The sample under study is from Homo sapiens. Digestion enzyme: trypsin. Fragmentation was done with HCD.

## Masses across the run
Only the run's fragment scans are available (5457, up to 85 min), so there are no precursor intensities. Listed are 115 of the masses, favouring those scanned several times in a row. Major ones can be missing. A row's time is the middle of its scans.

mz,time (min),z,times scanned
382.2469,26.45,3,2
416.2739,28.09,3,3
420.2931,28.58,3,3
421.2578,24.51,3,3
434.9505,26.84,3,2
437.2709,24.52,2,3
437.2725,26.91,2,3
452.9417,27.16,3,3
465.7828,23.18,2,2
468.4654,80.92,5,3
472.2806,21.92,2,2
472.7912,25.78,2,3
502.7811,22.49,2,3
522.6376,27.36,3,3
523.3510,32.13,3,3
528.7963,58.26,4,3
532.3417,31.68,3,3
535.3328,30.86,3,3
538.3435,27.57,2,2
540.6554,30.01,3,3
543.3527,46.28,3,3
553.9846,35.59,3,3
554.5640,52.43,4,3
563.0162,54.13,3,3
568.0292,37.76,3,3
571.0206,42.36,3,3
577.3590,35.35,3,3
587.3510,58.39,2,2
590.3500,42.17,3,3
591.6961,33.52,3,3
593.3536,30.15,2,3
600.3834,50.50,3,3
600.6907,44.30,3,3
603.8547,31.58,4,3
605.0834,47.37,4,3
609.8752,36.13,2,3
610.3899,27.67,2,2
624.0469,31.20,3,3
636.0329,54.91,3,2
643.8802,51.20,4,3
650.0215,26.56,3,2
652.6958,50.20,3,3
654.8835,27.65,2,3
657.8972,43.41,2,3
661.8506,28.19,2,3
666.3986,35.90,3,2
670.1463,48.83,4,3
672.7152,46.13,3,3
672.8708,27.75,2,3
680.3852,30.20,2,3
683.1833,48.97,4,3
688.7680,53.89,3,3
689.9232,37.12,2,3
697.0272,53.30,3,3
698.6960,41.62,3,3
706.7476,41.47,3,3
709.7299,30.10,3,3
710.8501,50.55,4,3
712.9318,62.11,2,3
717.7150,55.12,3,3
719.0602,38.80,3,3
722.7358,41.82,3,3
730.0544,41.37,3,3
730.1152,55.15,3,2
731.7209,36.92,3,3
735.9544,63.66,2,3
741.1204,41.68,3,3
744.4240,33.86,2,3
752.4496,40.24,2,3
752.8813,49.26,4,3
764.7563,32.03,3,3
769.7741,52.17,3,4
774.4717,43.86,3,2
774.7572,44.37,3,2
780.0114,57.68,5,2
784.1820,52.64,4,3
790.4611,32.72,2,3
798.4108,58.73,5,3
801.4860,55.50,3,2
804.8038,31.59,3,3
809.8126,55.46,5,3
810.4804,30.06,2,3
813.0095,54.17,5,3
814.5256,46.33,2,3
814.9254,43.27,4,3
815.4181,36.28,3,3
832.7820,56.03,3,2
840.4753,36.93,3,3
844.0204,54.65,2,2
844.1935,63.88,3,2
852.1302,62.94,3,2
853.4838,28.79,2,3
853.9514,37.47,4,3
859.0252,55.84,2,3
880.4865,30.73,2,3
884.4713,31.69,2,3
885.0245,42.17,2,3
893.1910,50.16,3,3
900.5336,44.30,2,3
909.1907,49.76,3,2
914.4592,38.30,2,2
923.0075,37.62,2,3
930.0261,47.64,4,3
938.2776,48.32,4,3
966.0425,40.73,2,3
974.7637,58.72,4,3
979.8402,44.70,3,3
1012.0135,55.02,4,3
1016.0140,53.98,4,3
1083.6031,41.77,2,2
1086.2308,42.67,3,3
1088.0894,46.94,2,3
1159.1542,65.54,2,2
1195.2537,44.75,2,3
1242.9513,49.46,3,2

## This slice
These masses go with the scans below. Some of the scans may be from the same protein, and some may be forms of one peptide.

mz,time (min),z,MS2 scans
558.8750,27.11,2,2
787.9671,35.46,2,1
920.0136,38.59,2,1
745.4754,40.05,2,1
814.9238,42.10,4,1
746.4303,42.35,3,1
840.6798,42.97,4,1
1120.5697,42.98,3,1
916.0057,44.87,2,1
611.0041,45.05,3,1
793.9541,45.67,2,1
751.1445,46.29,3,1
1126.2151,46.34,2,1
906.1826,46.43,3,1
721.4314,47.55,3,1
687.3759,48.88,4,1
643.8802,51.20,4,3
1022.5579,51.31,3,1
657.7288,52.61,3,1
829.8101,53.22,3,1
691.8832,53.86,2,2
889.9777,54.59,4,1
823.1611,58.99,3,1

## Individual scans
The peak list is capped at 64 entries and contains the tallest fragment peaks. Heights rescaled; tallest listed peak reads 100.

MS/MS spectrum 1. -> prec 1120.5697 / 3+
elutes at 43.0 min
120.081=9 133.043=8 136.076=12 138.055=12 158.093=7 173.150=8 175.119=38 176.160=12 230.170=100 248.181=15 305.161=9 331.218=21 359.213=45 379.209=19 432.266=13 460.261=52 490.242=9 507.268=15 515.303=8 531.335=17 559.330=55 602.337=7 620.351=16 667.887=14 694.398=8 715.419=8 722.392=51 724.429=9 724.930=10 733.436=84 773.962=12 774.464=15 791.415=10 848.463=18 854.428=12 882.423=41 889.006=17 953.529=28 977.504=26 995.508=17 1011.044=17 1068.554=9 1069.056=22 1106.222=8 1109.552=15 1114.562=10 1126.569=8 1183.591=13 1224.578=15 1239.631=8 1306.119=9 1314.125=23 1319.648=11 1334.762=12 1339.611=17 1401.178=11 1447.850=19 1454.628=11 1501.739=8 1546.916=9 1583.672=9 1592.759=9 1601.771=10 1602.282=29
Fragment annotation: 175.119 y(1); 379.209 y(3); 507.268 y(4); 620.351 y(5); 733.436 y(6); 848.463 y(7); 977.504 y(8); 1334.762 y(9); 667.887 y(9)++; 1447.850 y(10); 724.429 y(10)++; 1546.916 y(11); 773.962 y(11)++; 889.006 y(13)++; 953.529 y(14)++; 1011.044 y(15)++; 1068.554 y(16)++; 1239.631 y(19)++; 1319.648 y(20)++; 1401.178 y(21)++; 359.213 b(1); 460.261 b(2); 559.330 b(3); 722.392 b(4); 882.423 b(5); 995.508 b(6); 1109.552 b(7); 1224.578 b(8); 1339.611 b(9); 1454.628 b(10); 1583.672 b(11); 1314.125 b(18)++; 158.093 y(1)-NH3; 305.161 y(2)-NH3; 490.242 y(4)-NH3; 715.419 y(10)-H2O++; 331.218 a(1); 432.266 a(2); 531.335 a(3); 694.398 a(4); 854.428 a(5); 1114.562 parent-H2O+++; 602.337 int K(tmt)ED; 120.081 imm F; 133.043 imm C(cam); 136.076 imm Y; 230.170 intact tag; 724.930 y(10)++ iso1; 774.464 y(11)++ iso1
Leading candidate: (tmt)-ETVYC(cam)LNDDDETEVLK(tmt)EDIIQGFR [near certain]
Source protein: X-ray repair cross-complementing protein 5 (XRCC5, P13010)

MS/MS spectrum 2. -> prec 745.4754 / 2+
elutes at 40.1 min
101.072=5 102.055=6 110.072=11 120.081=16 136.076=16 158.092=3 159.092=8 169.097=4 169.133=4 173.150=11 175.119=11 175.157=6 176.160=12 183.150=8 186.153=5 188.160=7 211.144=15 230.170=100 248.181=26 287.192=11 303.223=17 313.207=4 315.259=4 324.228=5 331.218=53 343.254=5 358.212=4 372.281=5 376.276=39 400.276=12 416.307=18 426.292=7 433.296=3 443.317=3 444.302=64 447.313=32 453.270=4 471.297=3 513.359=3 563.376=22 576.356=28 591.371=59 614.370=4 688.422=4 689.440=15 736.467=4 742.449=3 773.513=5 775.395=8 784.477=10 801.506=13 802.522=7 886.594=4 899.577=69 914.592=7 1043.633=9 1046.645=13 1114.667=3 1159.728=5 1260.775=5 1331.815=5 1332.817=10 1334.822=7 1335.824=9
Fragment annotation: 376.276 y(1); 447.313 y(2); 576.356 y(3); 689.440 y(4); 802.522 y(5); 899.577 y(6); 1046.645 y(7); 1159.728 y(8); 331.218 b(1); 444.302 b(2); 591.371 b(3); 688.422 b(4); 801.506 b(5); 914.592 b(6); 1043.633 b(7); 1114.667 b(8); 426.292 b(2)-H2O; 303.223 a(1); 416.307 a(2); 563.376 a(3); 773.513 a(5); 886.594 a(6); 736.467 parent-H2O++; 183.150 int PL-CO; 211.144 int PL; 324.228 int PLI; 358.212 int LFP; 453.270 int PLIE; 471.297 int LFPL; 102.055 imm E; 120.081 imm F; 230.170 intact tag
Leading candidate: (tmt)-TLFPLIEAK(tmt) [near certain]
Source protein: X-ray repair cross-complementing protein 5 (XRCC5, P13010)

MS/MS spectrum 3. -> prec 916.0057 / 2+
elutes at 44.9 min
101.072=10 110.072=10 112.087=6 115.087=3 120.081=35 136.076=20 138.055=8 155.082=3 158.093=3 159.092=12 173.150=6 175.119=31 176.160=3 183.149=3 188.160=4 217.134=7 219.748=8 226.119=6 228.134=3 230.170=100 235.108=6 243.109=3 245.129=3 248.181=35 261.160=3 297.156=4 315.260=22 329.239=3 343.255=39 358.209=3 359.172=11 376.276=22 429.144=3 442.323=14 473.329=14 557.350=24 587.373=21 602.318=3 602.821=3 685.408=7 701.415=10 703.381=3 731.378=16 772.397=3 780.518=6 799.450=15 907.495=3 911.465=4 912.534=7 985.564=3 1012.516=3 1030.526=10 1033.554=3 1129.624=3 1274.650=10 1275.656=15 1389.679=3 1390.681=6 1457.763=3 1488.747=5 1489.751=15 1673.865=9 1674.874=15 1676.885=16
Fragment annotation: 175.119 y(1); 772.397 y(6); 1274.650 y(10); 1389.679 y(11); 1488.747 y(12); 343.255 b(1); 442.323 b(2); 557.350 b(3); 685.408 b(4); 799.450 b(5); 912.534 b(6); 158.093 y(1)-NH3; 358.209 y(3)-NH3; 315.260 a(1); 907.495 parent-NH3++; 101.072 imm Q; 112.087 imm R-NH3; 120.081 imm F; 136.076 imm Y; 230.170 intact tag; 1275.656 y(10) iso1
Leading candidate: (tmt)-LVDQNIFSFYLSR [near certain]
Source protein: Cathepsin D (CTSD, P07339)

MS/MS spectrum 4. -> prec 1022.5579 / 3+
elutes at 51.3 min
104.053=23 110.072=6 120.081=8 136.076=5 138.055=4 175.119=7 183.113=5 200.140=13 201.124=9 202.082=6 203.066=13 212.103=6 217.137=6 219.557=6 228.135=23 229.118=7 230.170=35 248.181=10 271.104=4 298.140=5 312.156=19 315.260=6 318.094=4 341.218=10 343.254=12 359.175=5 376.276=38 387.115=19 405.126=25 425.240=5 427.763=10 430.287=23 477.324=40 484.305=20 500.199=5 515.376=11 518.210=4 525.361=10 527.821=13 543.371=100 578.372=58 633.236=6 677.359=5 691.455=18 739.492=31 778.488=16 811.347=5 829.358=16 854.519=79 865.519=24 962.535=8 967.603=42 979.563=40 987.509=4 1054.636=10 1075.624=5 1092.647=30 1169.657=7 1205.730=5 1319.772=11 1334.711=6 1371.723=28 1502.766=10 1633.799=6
Fragment annotation: 376.276 y(1); 477.324 y(2); 578.372 y(3); 691.455 y(4); 778.488 y(5); 865.519 y(6); 979.563 y(7); 1092.647 y(8); 1205.730 y(9); 1319.772 y(10); 343.254 b(1); 430.287 b(2); 543.371 b(3); 739.492 b(5); 854.519 b(6); 967.603 b(7); 1054.636 b(8); 1169.657 b(9); 1371.723 b(11); 1502.766 b(12); 1633.799 b(13); 962.535 y(7)-NH3; 1075.624 y(8)-NH3; 525.361 b(3)-H2O; 315.260 a(1); 515.376 a(3); 183.113 int SI-H2O; 200.140 int LN-CO; 201.124 int SI; 202.082 int NS; 203.066 int SD; 228.135 int LN; 229.118 int DI; 312.156 int PVD; 318.094 int DSD; 341.218 int LNI; 359.175 int MLN; 405.126 int SDSD; 425.240 int IPVD; 104.053 imm M; 230.170 intact tag
Leading candidate: (tmt)-ISIPVDISDSDMMLNIINSSITTK(tmt) [near certain]
Source protein: T-complex protein 1 subunit gamma (CCT3, P49368)

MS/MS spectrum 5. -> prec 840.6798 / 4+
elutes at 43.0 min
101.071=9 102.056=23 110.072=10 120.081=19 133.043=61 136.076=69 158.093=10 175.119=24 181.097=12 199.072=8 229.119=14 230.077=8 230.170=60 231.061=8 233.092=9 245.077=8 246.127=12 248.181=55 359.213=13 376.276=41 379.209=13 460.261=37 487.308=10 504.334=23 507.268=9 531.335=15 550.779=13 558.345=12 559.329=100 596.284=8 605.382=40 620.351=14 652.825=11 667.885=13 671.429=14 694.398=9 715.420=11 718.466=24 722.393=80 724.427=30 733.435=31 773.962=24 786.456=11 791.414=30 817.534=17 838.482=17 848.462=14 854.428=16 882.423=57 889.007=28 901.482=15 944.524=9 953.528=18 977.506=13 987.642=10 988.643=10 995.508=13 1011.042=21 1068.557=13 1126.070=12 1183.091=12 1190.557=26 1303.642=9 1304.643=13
Same neutral mass as scan 1, in a different charge state and at about the same time. Recurring here: scan 1's y(8), y(9)++, y(10)++, y(11)++, y(13)++, y(14)++, y(15)++ and y(16)++.
Fragment annotation: 175.119 y(1); 379.209 y(3); 507.268 y(4); 620.351 y(5); 733.435 y(6); 848.462 y(7); 977.506 y(8); 667.885 y(9)++; 724.427 y(10)++; 773.962 y(11)++; 838.482 y(12)++; 889.007 y(13)++; 953.528 y(14)++; 1011.042 y(15)++; 1068.557 y(16)++; 1126.070 y(17)++; 1183.091 y(18)++; 359.213 b(1); 460.261 b(2); 559.329 b(3); 722.393 b(4); 882.423 b(5); 995.508 b(6); 158.093 y(1)-NH3; 715.420 y(10)-H2O++; 944.524 y(14)-H2O++; 531.335 a(3); 694.398 a(4); 854.428 a(5); 229.119 int EV; 230.077 int ND; 231.061 int DD; 245.077 int DE; 487.308 int K(tmt)E; 101.071 imm Q; 102.056 imm E; 120.081 imm F; 133.043 imm C(cam); 136.076 imm Y; 230.170 intact tag
Leading candidate: (tmt)-ETVYC(cam)LNDDDETEVLK(tmt)EDIIQGFR [near certain]
Source protein: X-ray repair cross-complementing protein 5 (XRCC5, P13010)

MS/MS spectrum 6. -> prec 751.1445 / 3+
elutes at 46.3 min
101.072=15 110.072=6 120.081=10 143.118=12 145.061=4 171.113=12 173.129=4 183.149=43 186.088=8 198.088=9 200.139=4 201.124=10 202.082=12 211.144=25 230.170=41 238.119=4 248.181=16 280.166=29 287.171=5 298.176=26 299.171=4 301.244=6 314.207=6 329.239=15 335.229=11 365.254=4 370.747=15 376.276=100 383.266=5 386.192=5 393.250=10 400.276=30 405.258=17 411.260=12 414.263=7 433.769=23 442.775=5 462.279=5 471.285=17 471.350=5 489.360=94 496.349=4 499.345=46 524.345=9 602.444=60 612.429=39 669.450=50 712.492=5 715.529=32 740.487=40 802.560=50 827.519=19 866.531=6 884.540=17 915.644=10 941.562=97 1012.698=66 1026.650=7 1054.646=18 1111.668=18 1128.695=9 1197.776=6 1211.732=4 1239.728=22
Fragment annotation: 376.276 y(1); 489.360 y(2); 602.444 y(3); 715.529 y(4); 802.560 y(5); 915.644 y(6); 1012.698 y(7); 1197.776 y(9); 329.239 b(1); 400.276 b(2); 499.345 b(3); 612.429 b(4); 669.450 b(5); 740.487 b(6); 827.519 b(7); 884.540 b(8); 941.562 b(9); 1054.646 b(10); 1111.668 b(11); 1239.728 b(12); 866.531 b(8)-H2O; 301.244 a(1); 471.350 a(3); 712.492 a(6); 1026.650 a(10); 1211.732 a(12); 143.118 int AV-CO; 145.061 int SG; 171.113 int AV; 173.129 int LS-CO; 183.149 int PL-CO; 186.088 int GQ; 201.124 int LS; 202.082 int SGG; 211.144 int PL; 280.166 int PLS-H2O; 298.176 int PLS; 299.171 int IGQ; 314.207 int LSL; 411.260 int PLSL; 524.345 int PLSLL; 101.072 imm Q; 230.170 intact tag
Leading candidate: (tmt)-VAVLGASGGIGQPLSLLLK(tmt) [near certain]
Source protein: Malate dehydrogenase, mitochondrial (MDH2, P40926)

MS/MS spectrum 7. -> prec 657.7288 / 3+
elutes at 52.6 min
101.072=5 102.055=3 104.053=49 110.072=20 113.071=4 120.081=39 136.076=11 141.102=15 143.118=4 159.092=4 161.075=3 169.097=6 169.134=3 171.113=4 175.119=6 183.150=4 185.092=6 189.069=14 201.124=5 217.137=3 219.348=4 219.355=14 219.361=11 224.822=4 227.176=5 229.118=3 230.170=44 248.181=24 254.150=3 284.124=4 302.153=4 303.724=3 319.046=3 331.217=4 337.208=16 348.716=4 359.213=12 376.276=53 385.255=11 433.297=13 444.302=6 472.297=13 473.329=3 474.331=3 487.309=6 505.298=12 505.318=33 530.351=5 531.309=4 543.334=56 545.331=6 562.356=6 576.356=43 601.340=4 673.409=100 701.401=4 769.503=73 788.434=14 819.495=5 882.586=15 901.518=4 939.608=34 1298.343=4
Fragment annotation: 376.276 y(1); 505.318 y(2); 576.356 y(3); 673.409 y(4); 337.208 y(4)++; 788.434 y(5); 901.518 y(6); 359.213 b(1); 472.297 b(2); 543.334 b(3); 769.503 b(5); 882.586 b(6); 939.608 b(7); 487.309 y(2)-H2O; 331.217 a(1); 444.302 a(2); 141.102 int PA-CO; 143.118 int LG-CO; 161.075 int GM-CO; 169.097 int PA; 171.113 int LG; 189.069 int GM; 201.124 int LD-CO; 227.176 int IL; 229.118 int LD; 284.124 int DPA; 302.153 int LGM; 102.055 imm E; 104.053 imm M; 230.170 intact tag
Leading candidate: (tmt)-ELAILLGMLDPAEK(tmt) [near certain]
Source protein: Peroxiredoxin-6 (PRDX6, P30041)

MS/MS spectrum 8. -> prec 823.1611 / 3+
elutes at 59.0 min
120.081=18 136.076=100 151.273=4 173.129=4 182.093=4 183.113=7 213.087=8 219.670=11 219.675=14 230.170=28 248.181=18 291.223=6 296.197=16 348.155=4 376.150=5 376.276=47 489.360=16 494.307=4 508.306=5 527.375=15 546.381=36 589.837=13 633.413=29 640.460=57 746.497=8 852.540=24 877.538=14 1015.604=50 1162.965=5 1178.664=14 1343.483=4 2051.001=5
Fragment annotation: 376.276 y(1); 489.360 y(2); 546.381 y(3); 633.413 y(4); 746.497 y(5); 877.538 y(6); 527.375 b(3); 640.460 b(4); 852.540 b(6); 1015.604 b(7); 1178.664 b(8); 213.087 int PD; 376.150 int PDY; 136.076 imm Y; 230.170 intact tag
Leading candidate: (tmt)-ALLLPDYYLVTVMLSGIK(tmt) [near certain]
Source protein: Staphylococcal nuclease domain-containing protein 1 (SND1, Q7KZF4)

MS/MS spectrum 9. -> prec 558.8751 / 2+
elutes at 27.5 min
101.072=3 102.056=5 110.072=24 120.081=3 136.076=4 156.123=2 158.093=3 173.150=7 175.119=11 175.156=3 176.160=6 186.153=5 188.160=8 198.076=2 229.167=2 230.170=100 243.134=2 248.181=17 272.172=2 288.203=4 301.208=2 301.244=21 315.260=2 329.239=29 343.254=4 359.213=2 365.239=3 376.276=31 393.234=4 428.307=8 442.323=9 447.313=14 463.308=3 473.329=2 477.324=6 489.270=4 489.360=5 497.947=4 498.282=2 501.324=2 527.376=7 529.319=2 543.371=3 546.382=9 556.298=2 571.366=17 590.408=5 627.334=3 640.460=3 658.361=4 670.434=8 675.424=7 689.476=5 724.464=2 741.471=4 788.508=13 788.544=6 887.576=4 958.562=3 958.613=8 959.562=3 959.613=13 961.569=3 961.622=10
Fragment annotation: no ion series assigned
Leading candidate: no confident match

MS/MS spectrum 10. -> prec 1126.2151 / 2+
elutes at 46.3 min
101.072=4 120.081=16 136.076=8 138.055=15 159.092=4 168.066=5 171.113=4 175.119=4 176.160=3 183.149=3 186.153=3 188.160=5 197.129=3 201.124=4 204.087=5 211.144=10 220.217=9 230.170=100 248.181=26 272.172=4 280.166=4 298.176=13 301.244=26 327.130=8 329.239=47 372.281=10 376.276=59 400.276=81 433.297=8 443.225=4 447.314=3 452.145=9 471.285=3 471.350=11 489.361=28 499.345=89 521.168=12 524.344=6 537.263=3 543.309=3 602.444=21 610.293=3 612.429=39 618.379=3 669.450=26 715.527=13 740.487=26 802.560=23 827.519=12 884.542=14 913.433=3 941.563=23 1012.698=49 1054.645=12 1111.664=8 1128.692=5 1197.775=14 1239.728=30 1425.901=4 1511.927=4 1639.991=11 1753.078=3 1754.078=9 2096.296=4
Same neutral mass as scan 6, in a different charge state and at about the same time. Recurring here: that scan's b(12), y(1), y(2), y(3), y(4), y(5), y(7) and y(9).
Fragment annotation: 376.276 y(1); 489.361 y(2); 602.444 y(3); 715.527 y(4); 802.560 y(5); 1012.698 y(7); 1197.775 y(9); 1511.927 y(13); 1639.991 y(15); 1753.078 y(16); 329.239 b(1); 400.276 b(2); 499.345 b(3); 612.429 b(4); 669.450 b(5); 740.487 b(6); 827.519 b(7); 884.542 b(8); 941.563 b(9); 1054.645 b(10); 1111.664 b(11); 1239.728 b(12); 301.244 a(1); 372.281 a(2); 471.350 a(3); 171.113 int AV; 183.149 int PL-CO; 201.124 int LS; 211.144 int PL; 280.166 int PLS-H2O; 298.176 int PLS; 524.344 int PLSLL; 101.072 imm Q; 230.170 intact tag
Leading candidate: (tmt)-VAVLGASGGIGQPLSLLLK(tmt) [near certain]
Source protein: Malate dehydrogenase, mitochondrial (MDH2, P40926)

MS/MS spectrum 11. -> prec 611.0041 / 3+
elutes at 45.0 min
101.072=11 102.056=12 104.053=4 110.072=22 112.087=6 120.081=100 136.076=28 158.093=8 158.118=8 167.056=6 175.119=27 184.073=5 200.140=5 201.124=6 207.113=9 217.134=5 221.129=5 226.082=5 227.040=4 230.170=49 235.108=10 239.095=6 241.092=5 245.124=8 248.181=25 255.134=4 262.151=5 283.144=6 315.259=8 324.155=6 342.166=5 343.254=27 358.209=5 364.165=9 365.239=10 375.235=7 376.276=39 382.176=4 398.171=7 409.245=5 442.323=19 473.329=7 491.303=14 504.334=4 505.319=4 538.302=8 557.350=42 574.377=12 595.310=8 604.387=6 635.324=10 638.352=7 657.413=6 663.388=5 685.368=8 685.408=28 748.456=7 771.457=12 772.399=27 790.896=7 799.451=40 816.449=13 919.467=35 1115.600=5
Same neutral mass as scan 3, in a different charge state and at about the same time. Recurring here: that scan's b(1), b(2), b(3), b(4), b(5), y(1) and y(6).
Fragment annotation: 175.119 y(1); 262.151 y(2); 375.235 y(3); 538.302 y(4); 685.368 y(5); 772.399 y(6); 919.467 y(7); 343.254 b(1); 442.323 b(2); 557.350 b(3); 685.408 b(4); 799.451 b(5); 158.093 y(1)-NH3; 245.124 y(2)-NH3; 358.209 y(3)-NH3; 315.259 a(1); 657.413 a(4); 771.457 a(5); 201.124 int LS; 207.113 int FS-CO; 235.108 int FS; 364.165 int FSF-H2O; 382.176 int FSF; 398.171 int SFY; 101.072 imm Q; 112.087 imm R-NH3; 120.081 imm F; 136.076 imm Y; 230.170 intact tag
Leading candidate: (tmt)-LVDQNIFSFYLSR [near certain]
Source protein: Cathepsin D (CTSD, P07339)

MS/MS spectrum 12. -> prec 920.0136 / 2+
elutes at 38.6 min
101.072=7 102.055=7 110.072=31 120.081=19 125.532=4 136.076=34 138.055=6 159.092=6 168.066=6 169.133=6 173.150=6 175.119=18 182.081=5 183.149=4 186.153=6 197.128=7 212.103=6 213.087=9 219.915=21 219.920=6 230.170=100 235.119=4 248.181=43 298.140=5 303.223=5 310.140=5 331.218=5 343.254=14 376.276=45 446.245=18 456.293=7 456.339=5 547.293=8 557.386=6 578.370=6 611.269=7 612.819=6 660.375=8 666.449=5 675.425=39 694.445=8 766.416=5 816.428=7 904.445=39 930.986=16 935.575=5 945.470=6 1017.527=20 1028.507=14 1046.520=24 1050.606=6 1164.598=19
Fragment annotation: 376.276 y(1); 578.370 y(3); 675.425 y(4); 935.575 y(6); 1050.606 y(7); 331.218 b(1); 446.245 b(2); 547.293 b(3); 660.375 b(4); 904.445 b(6); 1017.527 b(7); 1164.598 b(8); 303.223 a(1); 102.055 imm E; 120.081 imm F; 230.170 intact tag
Leading candidate: (tmt)-TDTLEDLFPTTK(tmt) [near certain]
Source protein: X-ray repair cross-complementing protein 5 (XRCC5, P13010)

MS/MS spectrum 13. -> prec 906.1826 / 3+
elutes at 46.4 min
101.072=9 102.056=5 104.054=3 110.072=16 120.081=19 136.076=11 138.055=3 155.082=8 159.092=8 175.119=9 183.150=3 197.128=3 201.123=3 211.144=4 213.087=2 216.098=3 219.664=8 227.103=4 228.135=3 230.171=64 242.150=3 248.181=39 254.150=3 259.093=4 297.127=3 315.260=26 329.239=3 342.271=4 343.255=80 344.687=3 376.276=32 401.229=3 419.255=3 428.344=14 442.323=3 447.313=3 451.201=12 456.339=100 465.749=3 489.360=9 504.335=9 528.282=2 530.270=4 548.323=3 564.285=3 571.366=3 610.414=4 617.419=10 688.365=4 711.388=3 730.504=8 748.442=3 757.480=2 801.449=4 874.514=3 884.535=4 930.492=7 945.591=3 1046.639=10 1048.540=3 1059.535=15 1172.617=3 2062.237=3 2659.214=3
Fragment annotation: 376.276 y(1); 504.335 y(2); 617.419 y(3); 730.504 y(4); 945.591 y(6); 1046.639 y(7); 688.365 b(4); 801.449 b(5); 930.492 b(6); 1059.535 b(7); 1172.617 b(8); 101.072 imm Q; 102.056 imm E; 230.171 intact tag
Leading candidate: (tmt)-C(cam)LNALEELGTLQVTSQILQK(tmt) [near certain]
Source protein: Hepatoma-derived growth factor-related protein 2 (HDGFL2, Q7Z4V5)

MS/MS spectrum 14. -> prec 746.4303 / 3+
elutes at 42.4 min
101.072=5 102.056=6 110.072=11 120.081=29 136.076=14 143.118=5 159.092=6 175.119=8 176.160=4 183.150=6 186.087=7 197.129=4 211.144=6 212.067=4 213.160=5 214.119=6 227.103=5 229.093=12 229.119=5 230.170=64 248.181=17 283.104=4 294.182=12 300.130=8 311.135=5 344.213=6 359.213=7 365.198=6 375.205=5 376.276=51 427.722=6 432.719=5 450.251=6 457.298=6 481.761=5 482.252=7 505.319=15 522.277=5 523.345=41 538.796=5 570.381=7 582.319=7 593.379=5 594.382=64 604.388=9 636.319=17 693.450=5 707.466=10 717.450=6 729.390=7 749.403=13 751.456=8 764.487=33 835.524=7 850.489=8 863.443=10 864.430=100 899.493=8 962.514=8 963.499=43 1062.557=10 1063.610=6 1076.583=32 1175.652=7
Fragment annotation: 376.276 y(1); 523.345 y(2); 594.382 y(3); 693.450 y(4); 764.487 y(5); 835.524 y(6); 1063.610 y(8); 359.213 b(1); 522.277 b(2); 636.319 b(4); 749.403 b(5); 863.443 b(6); 962.514 b(7); 300.130 int NNA; 102.056 imm E; 120.081 imm F; 136.076 imm Y; 230.170 intact tag
Leading candidate: (tmt)-EYGGLNVLVNNAAVAFK(tmt) [near certain]
Source protein: Carbonyl reductase [NADPH] 3 (CBR3, O75828)

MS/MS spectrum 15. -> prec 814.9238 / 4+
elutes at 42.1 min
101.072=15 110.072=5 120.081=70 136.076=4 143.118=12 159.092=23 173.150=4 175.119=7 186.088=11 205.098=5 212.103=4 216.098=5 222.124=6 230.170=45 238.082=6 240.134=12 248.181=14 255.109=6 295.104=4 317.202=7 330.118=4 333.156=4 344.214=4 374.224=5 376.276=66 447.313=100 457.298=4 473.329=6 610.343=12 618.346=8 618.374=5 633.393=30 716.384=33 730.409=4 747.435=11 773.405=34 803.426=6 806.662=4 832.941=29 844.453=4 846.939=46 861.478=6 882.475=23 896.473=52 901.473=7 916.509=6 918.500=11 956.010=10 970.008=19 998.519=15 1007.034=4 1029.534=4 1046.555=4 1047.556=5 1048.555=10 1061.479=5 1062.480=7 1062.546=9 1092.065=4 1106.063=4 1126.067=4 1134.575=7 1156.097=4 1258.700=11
Fragment annotation: 376.276 y(1); 447.313 y(2); 633.393 y(3); 747.435 y(4); 861.478 y(5); 918.500 y(6); 1046.555 y(8); 317.202 b(1); 374.224 b(2); 618.346 b(4); 803.426 b(6); 916.509 b(7); 610.343 b(9)++; 716.384 b(11)++; 773.405 b(12)++; 846.939 b(13)++; 896.473 b(14)++; 970.008 b(15)++; 998.519 b(16)++; 1062.546 b(17)++; 1106.063 b(18)++; 1134.575 b(19)++; 730.409 y(4)-NH3; 844.453 y(5)-NH3; 901.473 y(6)-NH3; 1029.534 y(8)-NH3; 1126.067 b(19)-NH3++; 186.088 int GQ; 205.098 int FG; 216.098 int QS; 333.156 int FGQ; 101.072 imm Q; 120.081 imm F; 159.092 imm W; 230.170 intact tag; 1047.556 y(8) iso1
Leading candidate: (tmt)-SGPFGQIFRPDNFVFGQSGAGNNWAK(tmt) [near certain]
Source protein: Tubulin beta-4B chain (TUBB4B, P68371) (or a close relative)

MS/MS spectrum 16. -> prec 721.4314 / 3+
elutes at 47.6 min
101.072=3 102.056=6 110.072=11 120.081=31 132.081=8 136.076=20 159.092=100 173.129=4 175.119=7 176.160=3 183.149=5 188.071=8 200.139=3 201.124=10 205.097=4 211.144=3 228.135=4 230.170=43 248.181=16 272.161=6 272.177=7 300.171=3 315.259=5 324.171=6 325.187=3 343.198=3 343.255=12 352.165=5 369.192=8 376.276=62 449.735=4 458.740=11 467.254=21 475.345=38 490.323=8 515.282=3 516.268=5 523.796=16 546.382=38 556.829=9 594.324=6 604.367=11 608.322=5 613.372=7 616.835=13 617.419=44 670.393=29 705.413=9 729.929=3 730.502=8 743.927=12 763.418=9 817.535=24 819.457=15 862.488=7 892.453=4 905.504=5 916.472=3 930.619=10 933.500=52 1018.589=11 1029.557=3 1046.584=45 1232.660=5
Fragment annotation: 376.276 y(1); 475.345 y(2); 546.382 y(3); 617.419 y(4); 730.502 y(5); 817.535 y(6); 930.619 y(7); 343.255 b(1); 490.323 b(2); 604.367 b(3); 705.413 b(4); 819.457 b(5); 933.500 b(6); 1046.584 b(7); 1232.660 b(8); 916.472 b(6)-NH3; 1029.557 b(7)-NH3; 315.259 a(1); 905.504 a(6); 1018.589 a(7); 173.129 int IS-CO; 200.139 int NL-CO; 201.124 int IS; 228.135 int NL; 272.161 int SLA; 272.177 int LW-CO; 300.171 int LW; 343.198 int SLAA; 120.081 imm F; 159.092 imm W; 230.170 intact tag
Leading candidate: (tmt)-IFNTNNLWISLAAVK(tmt) [near certain]
Source protein: UTP--glucose-1-phosphate uridylyltransferase (UGP2, Q16851)

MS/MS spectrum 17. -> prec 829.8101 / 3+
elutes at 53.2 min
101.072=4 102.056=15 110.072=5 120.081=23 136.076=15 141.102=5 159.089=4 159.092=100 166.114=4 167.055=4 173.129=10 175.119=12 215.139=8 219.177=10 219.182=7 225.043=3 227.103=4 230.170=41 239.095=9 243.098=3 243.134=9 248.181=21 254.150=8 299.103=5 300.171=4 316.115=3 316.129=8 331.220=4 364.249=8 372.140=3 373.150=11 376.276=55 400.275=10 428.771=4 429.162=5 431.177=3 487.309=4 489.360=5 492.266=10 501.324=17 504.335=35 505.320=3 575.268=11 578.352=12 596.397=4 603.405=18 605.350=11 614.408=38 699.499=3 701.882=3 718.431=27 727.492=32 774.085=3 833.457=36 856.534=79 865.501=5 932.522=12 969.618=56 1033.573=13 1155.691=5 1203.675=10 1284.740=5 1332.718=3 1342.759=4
Fragment annotation: 376.276 y(1); 504.335 y(2); 603.405 y(3); 718.431 y(4); 833.457 y(5); 932.522 y(6); 1033.573 y(7); 1203.675 y(9); 1332.718 y(10); 400.275 b(2); 501.324 b(3); 614.408 b(4); 727.492 b(5); 856.534 b(6); 969.618 b(7); 1155.691 b(8); 1284.740 b(9); 487.309 y(2)-NH3; 596.397 b(4)-H2O; 699.499 a(5); 215.139 int LT; 243.134 int IE; 300.171 int LW; 316.129 int WE; 373.150 int WEG; 431.177 int TVDD; 101.072 imm Q; 102.056 imm E; 159.092 imm W; 230.170 intact tag
Leading candidate: (tmt)-GLTLIELWEGLTVDDVQK(tmt) [near certain]
Source protein: Succinyl-CoA:3-ketoacid coenzyme A transferase 1, mitochondrial (OXCT1, P55809)

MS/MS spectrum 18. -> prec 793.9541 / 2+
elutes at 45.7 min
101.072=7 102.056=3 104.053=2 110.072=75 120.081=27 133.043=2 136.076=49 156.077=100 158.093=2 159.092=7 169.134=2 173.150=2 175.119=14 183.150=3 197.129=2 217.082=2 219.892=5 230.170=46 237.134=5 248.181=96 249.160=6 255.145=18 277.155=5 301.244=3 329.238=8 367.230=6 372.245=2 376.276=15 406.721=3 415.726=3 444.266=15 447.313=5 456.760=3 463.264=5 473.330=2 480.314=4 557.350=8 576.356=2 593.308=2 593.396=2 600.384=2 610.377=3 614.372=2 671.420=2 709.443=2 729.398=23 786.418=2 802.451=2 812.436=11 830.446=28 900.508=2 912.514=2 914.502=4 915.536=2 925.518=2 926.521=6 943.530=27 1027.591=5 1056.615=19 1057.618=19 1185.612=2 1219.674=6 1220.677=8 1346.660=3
Fragment annotation: 156.077 y(1); 255.145 y(2); 329.238 b(1); 444.266 b(2); 557.350 b(3); 614.372 b(4); 729.398 b(5); 830.446 b(6); 943.530 b(7); 1056.615 b(8); 1219.674 b(9); 237.134 y(2)-H2O; 812.436 b(6)-H2O; 925.518 b(7)-H2O; 301.244 a(1); 802.451 a(6); 915.536 a(7); 217.082 int DT; 249.160 int IY-CO; 277.155 int IY; 110.072 imm H; 136.076 imm Y; 230.170 intact tag; 1057.618 b(8) iso1; 1220.677 b(9) iso1
Leading candidate: (tmt)-VDIGDTIIYLVH [near certain]
Source protein: Leucine--tRNA ligase, cytoplasmic (LARS1, Q9P2J5)

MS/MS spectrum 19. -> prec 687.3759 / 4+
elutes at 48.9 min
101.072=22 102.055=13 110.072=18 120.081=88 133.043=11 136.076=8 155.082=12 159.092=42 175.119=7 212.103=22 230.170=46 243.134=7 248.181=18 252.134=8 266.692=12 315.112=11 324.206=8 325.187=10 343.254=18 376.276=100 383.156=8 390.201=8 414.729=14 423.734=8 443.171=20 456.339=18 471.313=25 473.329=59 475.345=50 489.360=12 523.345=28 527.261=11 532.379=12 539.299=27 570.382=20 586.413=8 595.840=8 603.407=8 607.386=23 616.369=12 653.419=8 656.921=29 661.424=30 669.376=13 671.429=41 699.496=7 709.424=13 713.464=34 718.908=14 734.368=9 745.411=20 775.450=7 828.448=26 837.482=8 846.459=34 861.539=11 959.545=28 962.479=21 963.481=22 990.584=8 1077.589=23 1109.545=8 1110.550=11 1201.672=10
Fragment annotation: 376.276 y(1); 475.345 y(2); 661.424 y(3); 861.539 y(5); 990.584 y(6); 343.254 b(1); 456.339 b(2); 616.369 b(3); 745.411 b(4); 846.459 b(5); 959.545 b(6); 1201.672 b(8); 828.448 b(5)-H2O; 315.112 int PGC(cam); 443.171 int PGC(cam)Q; 101.072 imm Q; 102.055 imm E; 133.043 imm C(cam); 159.092 imm W; 230.170 intact tag
Leading candidate: (tmt)-LLC(cam)ETLLEPGC(cam)QLESLWVK(tmt) [very likely]
Source protein: Ribonuclease inhibitor (RNH1, P13489)

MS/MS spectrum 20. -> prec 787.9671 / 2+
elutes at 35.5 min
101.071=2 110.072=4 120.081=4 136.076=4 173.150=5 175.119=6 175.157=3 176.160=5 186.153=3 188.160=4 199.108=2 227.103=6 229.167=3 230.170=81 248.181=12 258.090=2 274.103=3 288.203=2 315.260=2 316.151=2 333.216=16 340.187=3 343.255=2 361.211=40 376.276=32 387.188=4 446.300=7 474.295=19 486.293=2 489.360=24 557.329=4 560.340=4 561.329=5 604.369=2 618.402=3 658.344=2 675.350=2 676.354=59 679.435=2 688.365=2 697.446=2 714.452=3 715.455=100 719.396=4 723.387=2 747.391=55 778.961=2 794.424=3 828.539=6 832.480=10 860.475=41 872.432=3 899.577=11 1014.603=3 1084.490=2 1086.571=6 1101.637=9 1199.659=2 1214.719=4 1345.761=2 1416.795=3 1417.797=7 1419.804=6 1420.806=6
Fragment annotation: 376.276 y(1); 489.360 y(2); 618.402 y(3); 715.455 y(4); 828.539 y(5); 899.577 y(6); 1014.603 y(7); 1101.637 y(8); 1214.719 y(9); 361.211 b(1); 474.295 b(2); 561.329 b(3); 676.354 b(4); 747.391 b(5); 860.475 b(6); 1086.571 b(8); 1199.659 b(9); 697.446 y(4)-H2O; 658.344 b(4)-H2O; 333.216 a(1); 446.300 a(2); 719.396 a(5); 832.480 a(6); 778.961 parent-H2O++; 199.108 int PE-CO; 227.103 int PE; 274.103 int SDA; 316.151 int ISD; 340.187 int IPE; 387.188 int ISDA; 230.170 intact tag
Leading candidate: (tmt)-MISDAIPELK(tmt) [near certain]
Source protein: Malate dehydrogenase, mitochondrial (MDH2, P40926)

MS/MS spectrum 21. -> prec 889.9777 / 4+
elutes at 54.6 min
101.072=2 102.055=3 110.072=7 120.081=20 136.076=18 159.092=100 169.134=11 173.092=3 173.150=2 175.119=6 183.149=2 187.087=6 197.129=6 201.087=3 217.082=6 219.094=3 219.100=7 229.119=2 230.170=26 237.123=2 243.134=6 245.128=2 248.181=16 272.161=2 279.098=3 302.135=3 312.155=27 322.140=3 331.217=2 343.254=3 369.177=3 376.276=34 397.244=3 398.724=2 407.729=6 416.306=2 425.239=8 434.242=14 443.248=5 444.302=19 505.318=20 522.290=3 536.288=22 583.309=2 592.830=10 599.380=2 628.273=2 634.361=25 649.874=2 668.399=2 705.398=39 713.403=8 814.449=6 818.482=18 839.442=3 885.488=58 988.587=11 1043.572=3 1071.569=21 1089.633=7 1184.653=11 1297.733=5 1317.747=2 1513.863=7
Fragment annotation: 376.276 y(1); 505.318 y(2); 634.361 y(3); 705.398 y(4); 818.482 y(5); 988.587 y(7); 1089.633 y(8); 1317.747 y(10); 1513.863 y(12); 331.217 b(1); 444.302 b(2); 713.403 b(5); 814.449 b(6); 885.488 b(7); 1071.569 b(8); 1184.653 b(9); 1297.733 b(10); 416.306 a(2); 1043.572 a(8); 169.134 int PV-CO; 173.092 int TA; 197.129 int PV; 201.087 int AE; 217.082 int DT; 229.119 int DL; 245.128 int FP; 272.161 int LTG; 279.098 int YD; 312.155 int PVD; 322.140 int TYG; 425.239 int PVDL; 583.309 int PVDLTG; 628.273 int PGDTAW; 102.055 imm E; 120.081 imm F; 136.076 imm Y; 159.092 imm W; 230.170 intact tag
Leading candidate: (tmt)-TIPGDTAWLLYDTYGFPVDLTGLIAEEK(tmt) [near certain]
Source protein: Alanine--tRNA ligase, cytoplasmic (AARS1, P49588)

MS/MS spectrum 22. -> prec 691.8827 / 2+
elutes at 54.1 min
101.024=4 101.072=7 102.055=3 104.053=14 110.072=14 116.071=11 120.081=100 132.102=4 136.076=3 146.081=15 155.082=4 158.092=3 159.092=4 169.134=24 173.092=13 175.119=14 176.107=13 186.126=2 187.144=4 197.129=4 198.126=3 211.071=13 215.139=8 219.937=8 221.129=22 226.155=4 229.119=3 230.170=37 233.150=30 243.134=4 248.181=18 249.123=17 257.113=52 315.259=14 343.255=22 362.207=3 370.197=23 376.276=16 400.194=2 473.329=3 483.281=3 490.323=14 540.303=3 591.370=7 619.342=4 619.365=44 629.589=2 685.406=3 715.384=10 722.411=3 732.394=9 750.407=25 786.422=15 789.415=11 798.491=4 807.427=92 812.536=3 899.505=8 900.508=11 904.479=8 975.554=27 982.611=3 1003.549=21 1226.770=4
Fragment annotation: 132.102 y(1); 233.150 y(2); 343.255 b(1); 490.323 b(2); 619.365 b(3); 750.407 b(4); 807.427 b(5); 904.479 b(6); 1003.549 b(7); 215.139 y(2)-H2O; 362.207 y(3)-H2O; 732.394 b(4)-H2O; 789.415 b(5)-H2O; 315.259 a(1); 591.370 a(3); 722.411 a(4); 975.554 a(7); 155.082 int GP; 169.134 int PV-CO; 197.129 int PV; 221.129 int FT-CO; 249.123 int FT; 102.055 imm E; 104.053 imm M; 120.081 imm F; 230.170 intact tag
Leading candidate: (tmt)-IFEMGPVFTL [near certain]
Source protein: Cytochrome c oxidase subunit 2 (MT-CO2, P00403)

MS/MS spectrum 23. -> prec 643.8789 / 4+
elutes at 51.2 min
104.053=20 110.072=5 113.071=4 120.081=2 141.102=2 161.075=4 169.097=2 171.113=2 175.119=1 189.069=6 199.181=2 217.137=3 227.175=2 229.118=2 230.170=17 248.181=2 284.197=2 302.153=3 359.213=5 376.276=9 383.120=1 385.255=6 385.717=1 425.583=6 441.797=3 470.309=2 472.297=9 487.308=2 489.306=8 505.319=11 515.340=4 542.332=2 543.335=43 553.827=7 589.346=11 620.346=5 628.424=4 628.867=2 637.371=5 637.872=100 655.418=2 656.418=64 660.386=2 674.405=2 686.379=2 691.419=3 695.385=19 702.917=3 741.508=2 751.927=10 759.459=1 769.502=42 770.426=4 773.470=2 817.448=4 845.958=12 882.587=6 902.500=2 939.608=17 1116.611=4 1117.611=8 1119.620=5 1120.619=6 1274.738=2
Relative to scan 7, this peptide measures about 601.32 Da heavier. The peaks in common include that scan's b(1), b(2), b(3), b(5), b(6), b(7), y(1) and y(2). Shifted by that mass, divided by the ion's charge: that scan's y(4) to 1274.738 (y(7) here), y(4)++ to 637.872 (y(7)++ here).
Fragment annotation: 376.276 y(1); 505.319 y(2); 620.346 y(3); 489.306 y(4)++; 553.827 y(5)++; 589.346 y(6)++; 1274.738 y(7); 637.872 y(7)++; 425.583 y(7)+++; 695.385 y(8)++; 751.927 y(9)++; 817.448 y(10)++; 845.958 y(11)++; 902.500 y(12)++; 359.213 b(1); 472.297 b(2); 543.335 b(3); 656.418 b(4); 769.502 b(5); 882.587 b(6); 939.608 b(7); 487.308 y(2)-H2O; 628.867 y(7)-H2O++; 686.379 y(8)-H2O++; 515.340 a(3); 628.424 a(4); 741.508 a(5); 141.102 int PA-CO; 161.075 int GM-CO; 169.097 int PA; 171.113 int LG; 189.069 int GM; 199.181 int IL-CO; 227.175 int IL; 229.118 int LD; 284.197 int LLG; 302.153 int LGM; 770.426 int PAEK(tmt)D; 104.053 imm M; 230.170 intact tag
Leading candidate: (tmt)-ELAILLGMLDPAEK(tmt)DEK(tmt) [near certain]
Source protein: Peroxiredoxin-6 (PRDX6, P30041)

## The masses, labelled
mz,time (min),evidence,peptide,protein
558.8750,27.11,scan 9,unknown,-
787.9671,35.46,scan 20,(tmt)-MISDAIPELK(tmt),MDH2
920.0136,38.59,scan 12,(tmt)-TDTLEDLFPTTK(tmt),XRCC5
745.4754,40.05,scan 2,(tmt)-TLFPLIEAK(tmt),XRCC5
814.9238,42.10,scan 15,(tmt)-SGPFGQIFRPDNFVFGQSGAGNNWAK(tmt),TUBB4B (or a close relative)
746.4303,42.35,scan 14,(tmt)-EYGGLNVLVNNAAVAFK(tmt),CBR3
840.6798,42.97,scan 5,(tmt)-ETVYC(cam)LNDDDETEVLK(tmt)EDIIQGFR,XRCC5
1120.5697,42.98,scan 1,(tmt)-ETVYC(cam)LNDDDETEVLK(tmt)EDIIQGFR,XRCC5
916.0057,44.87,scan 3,(tmt)-LVDQNIFSFYLSR,CTSD
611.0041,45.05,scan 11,(tmt)-LVDQNIFSFYLSR,CTSD
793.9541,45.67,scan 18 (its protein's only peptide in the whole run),(tmt)-VDIGDTIIYLVH,LARS1 (rests on one peptide)
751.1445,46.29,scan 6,(tmt)-VAVLGASGGIGQPLSLLLK(tmt),MDH2
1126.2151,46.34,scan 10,(tmt)-VAVLGASGGIGQPLSLLLK(tmt),MDH2
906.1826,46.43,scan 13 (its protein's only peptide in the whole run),(tmt)-C(cam)LNALEELGTLQVTSQILQK(tmt),HDGFL2 (rests on one peptide)
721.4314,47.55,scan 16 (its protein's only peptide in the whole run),(tmt)-IFNTNNLWISLAAVK(tmt),UGP2 (rests on one peptide)
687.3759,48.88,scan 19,(tmt)-LLC(cam)ETLLEPGC(cam)QLESLWVK(tmt),RNH1
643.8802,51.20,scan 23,(tmt)-ELAILLGMLDPAEK(tmt)DEK(tmt),PRDX6
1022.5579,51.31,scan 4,(tmt)-ISIPVDISDSDMMLNIINSSITTK(tmt),CCT3
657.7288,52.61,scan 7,(tmt)-ELAILLGMLDPAEK(tmt),PRDX6
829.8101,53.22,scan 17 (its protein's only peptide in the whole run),(tmt)-GLTLIELWEGLTVDDVQK(tmt),OXCT1 (rests on one peptide)
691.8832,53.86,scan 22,(tmt)-IFEMGPVFTL,MT-CO2
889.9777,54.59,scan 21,(tmt)-TIPGDTAWLLYDTYGFPVDLTGLIAEEK(tmt),AARS1
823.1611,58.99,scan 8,(tmt)-ALLLPDYYLVTVMLSGIK(tmt),SND1

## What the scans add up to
- Scans 1, 2, 5 and 12: 3 peptides of X-ray repair cross-complementing protein 5 (XRCC5, P13010). These scans cover residues 292-315, 470-481 and 535-543 of its 732 residues.
- Scans 6, 10 and 20: 2 peptides of Malate dehydrogenase, mitochondrial (MDH2, P40926). These scans cover residues 27-45 and 315-324 of its 338 residues.
- Scans 7 and 23: 2 peptides of Peroxiredoxin-6 (PRDX6, P30041). These scans cover residues 109-125 of its 224 residues.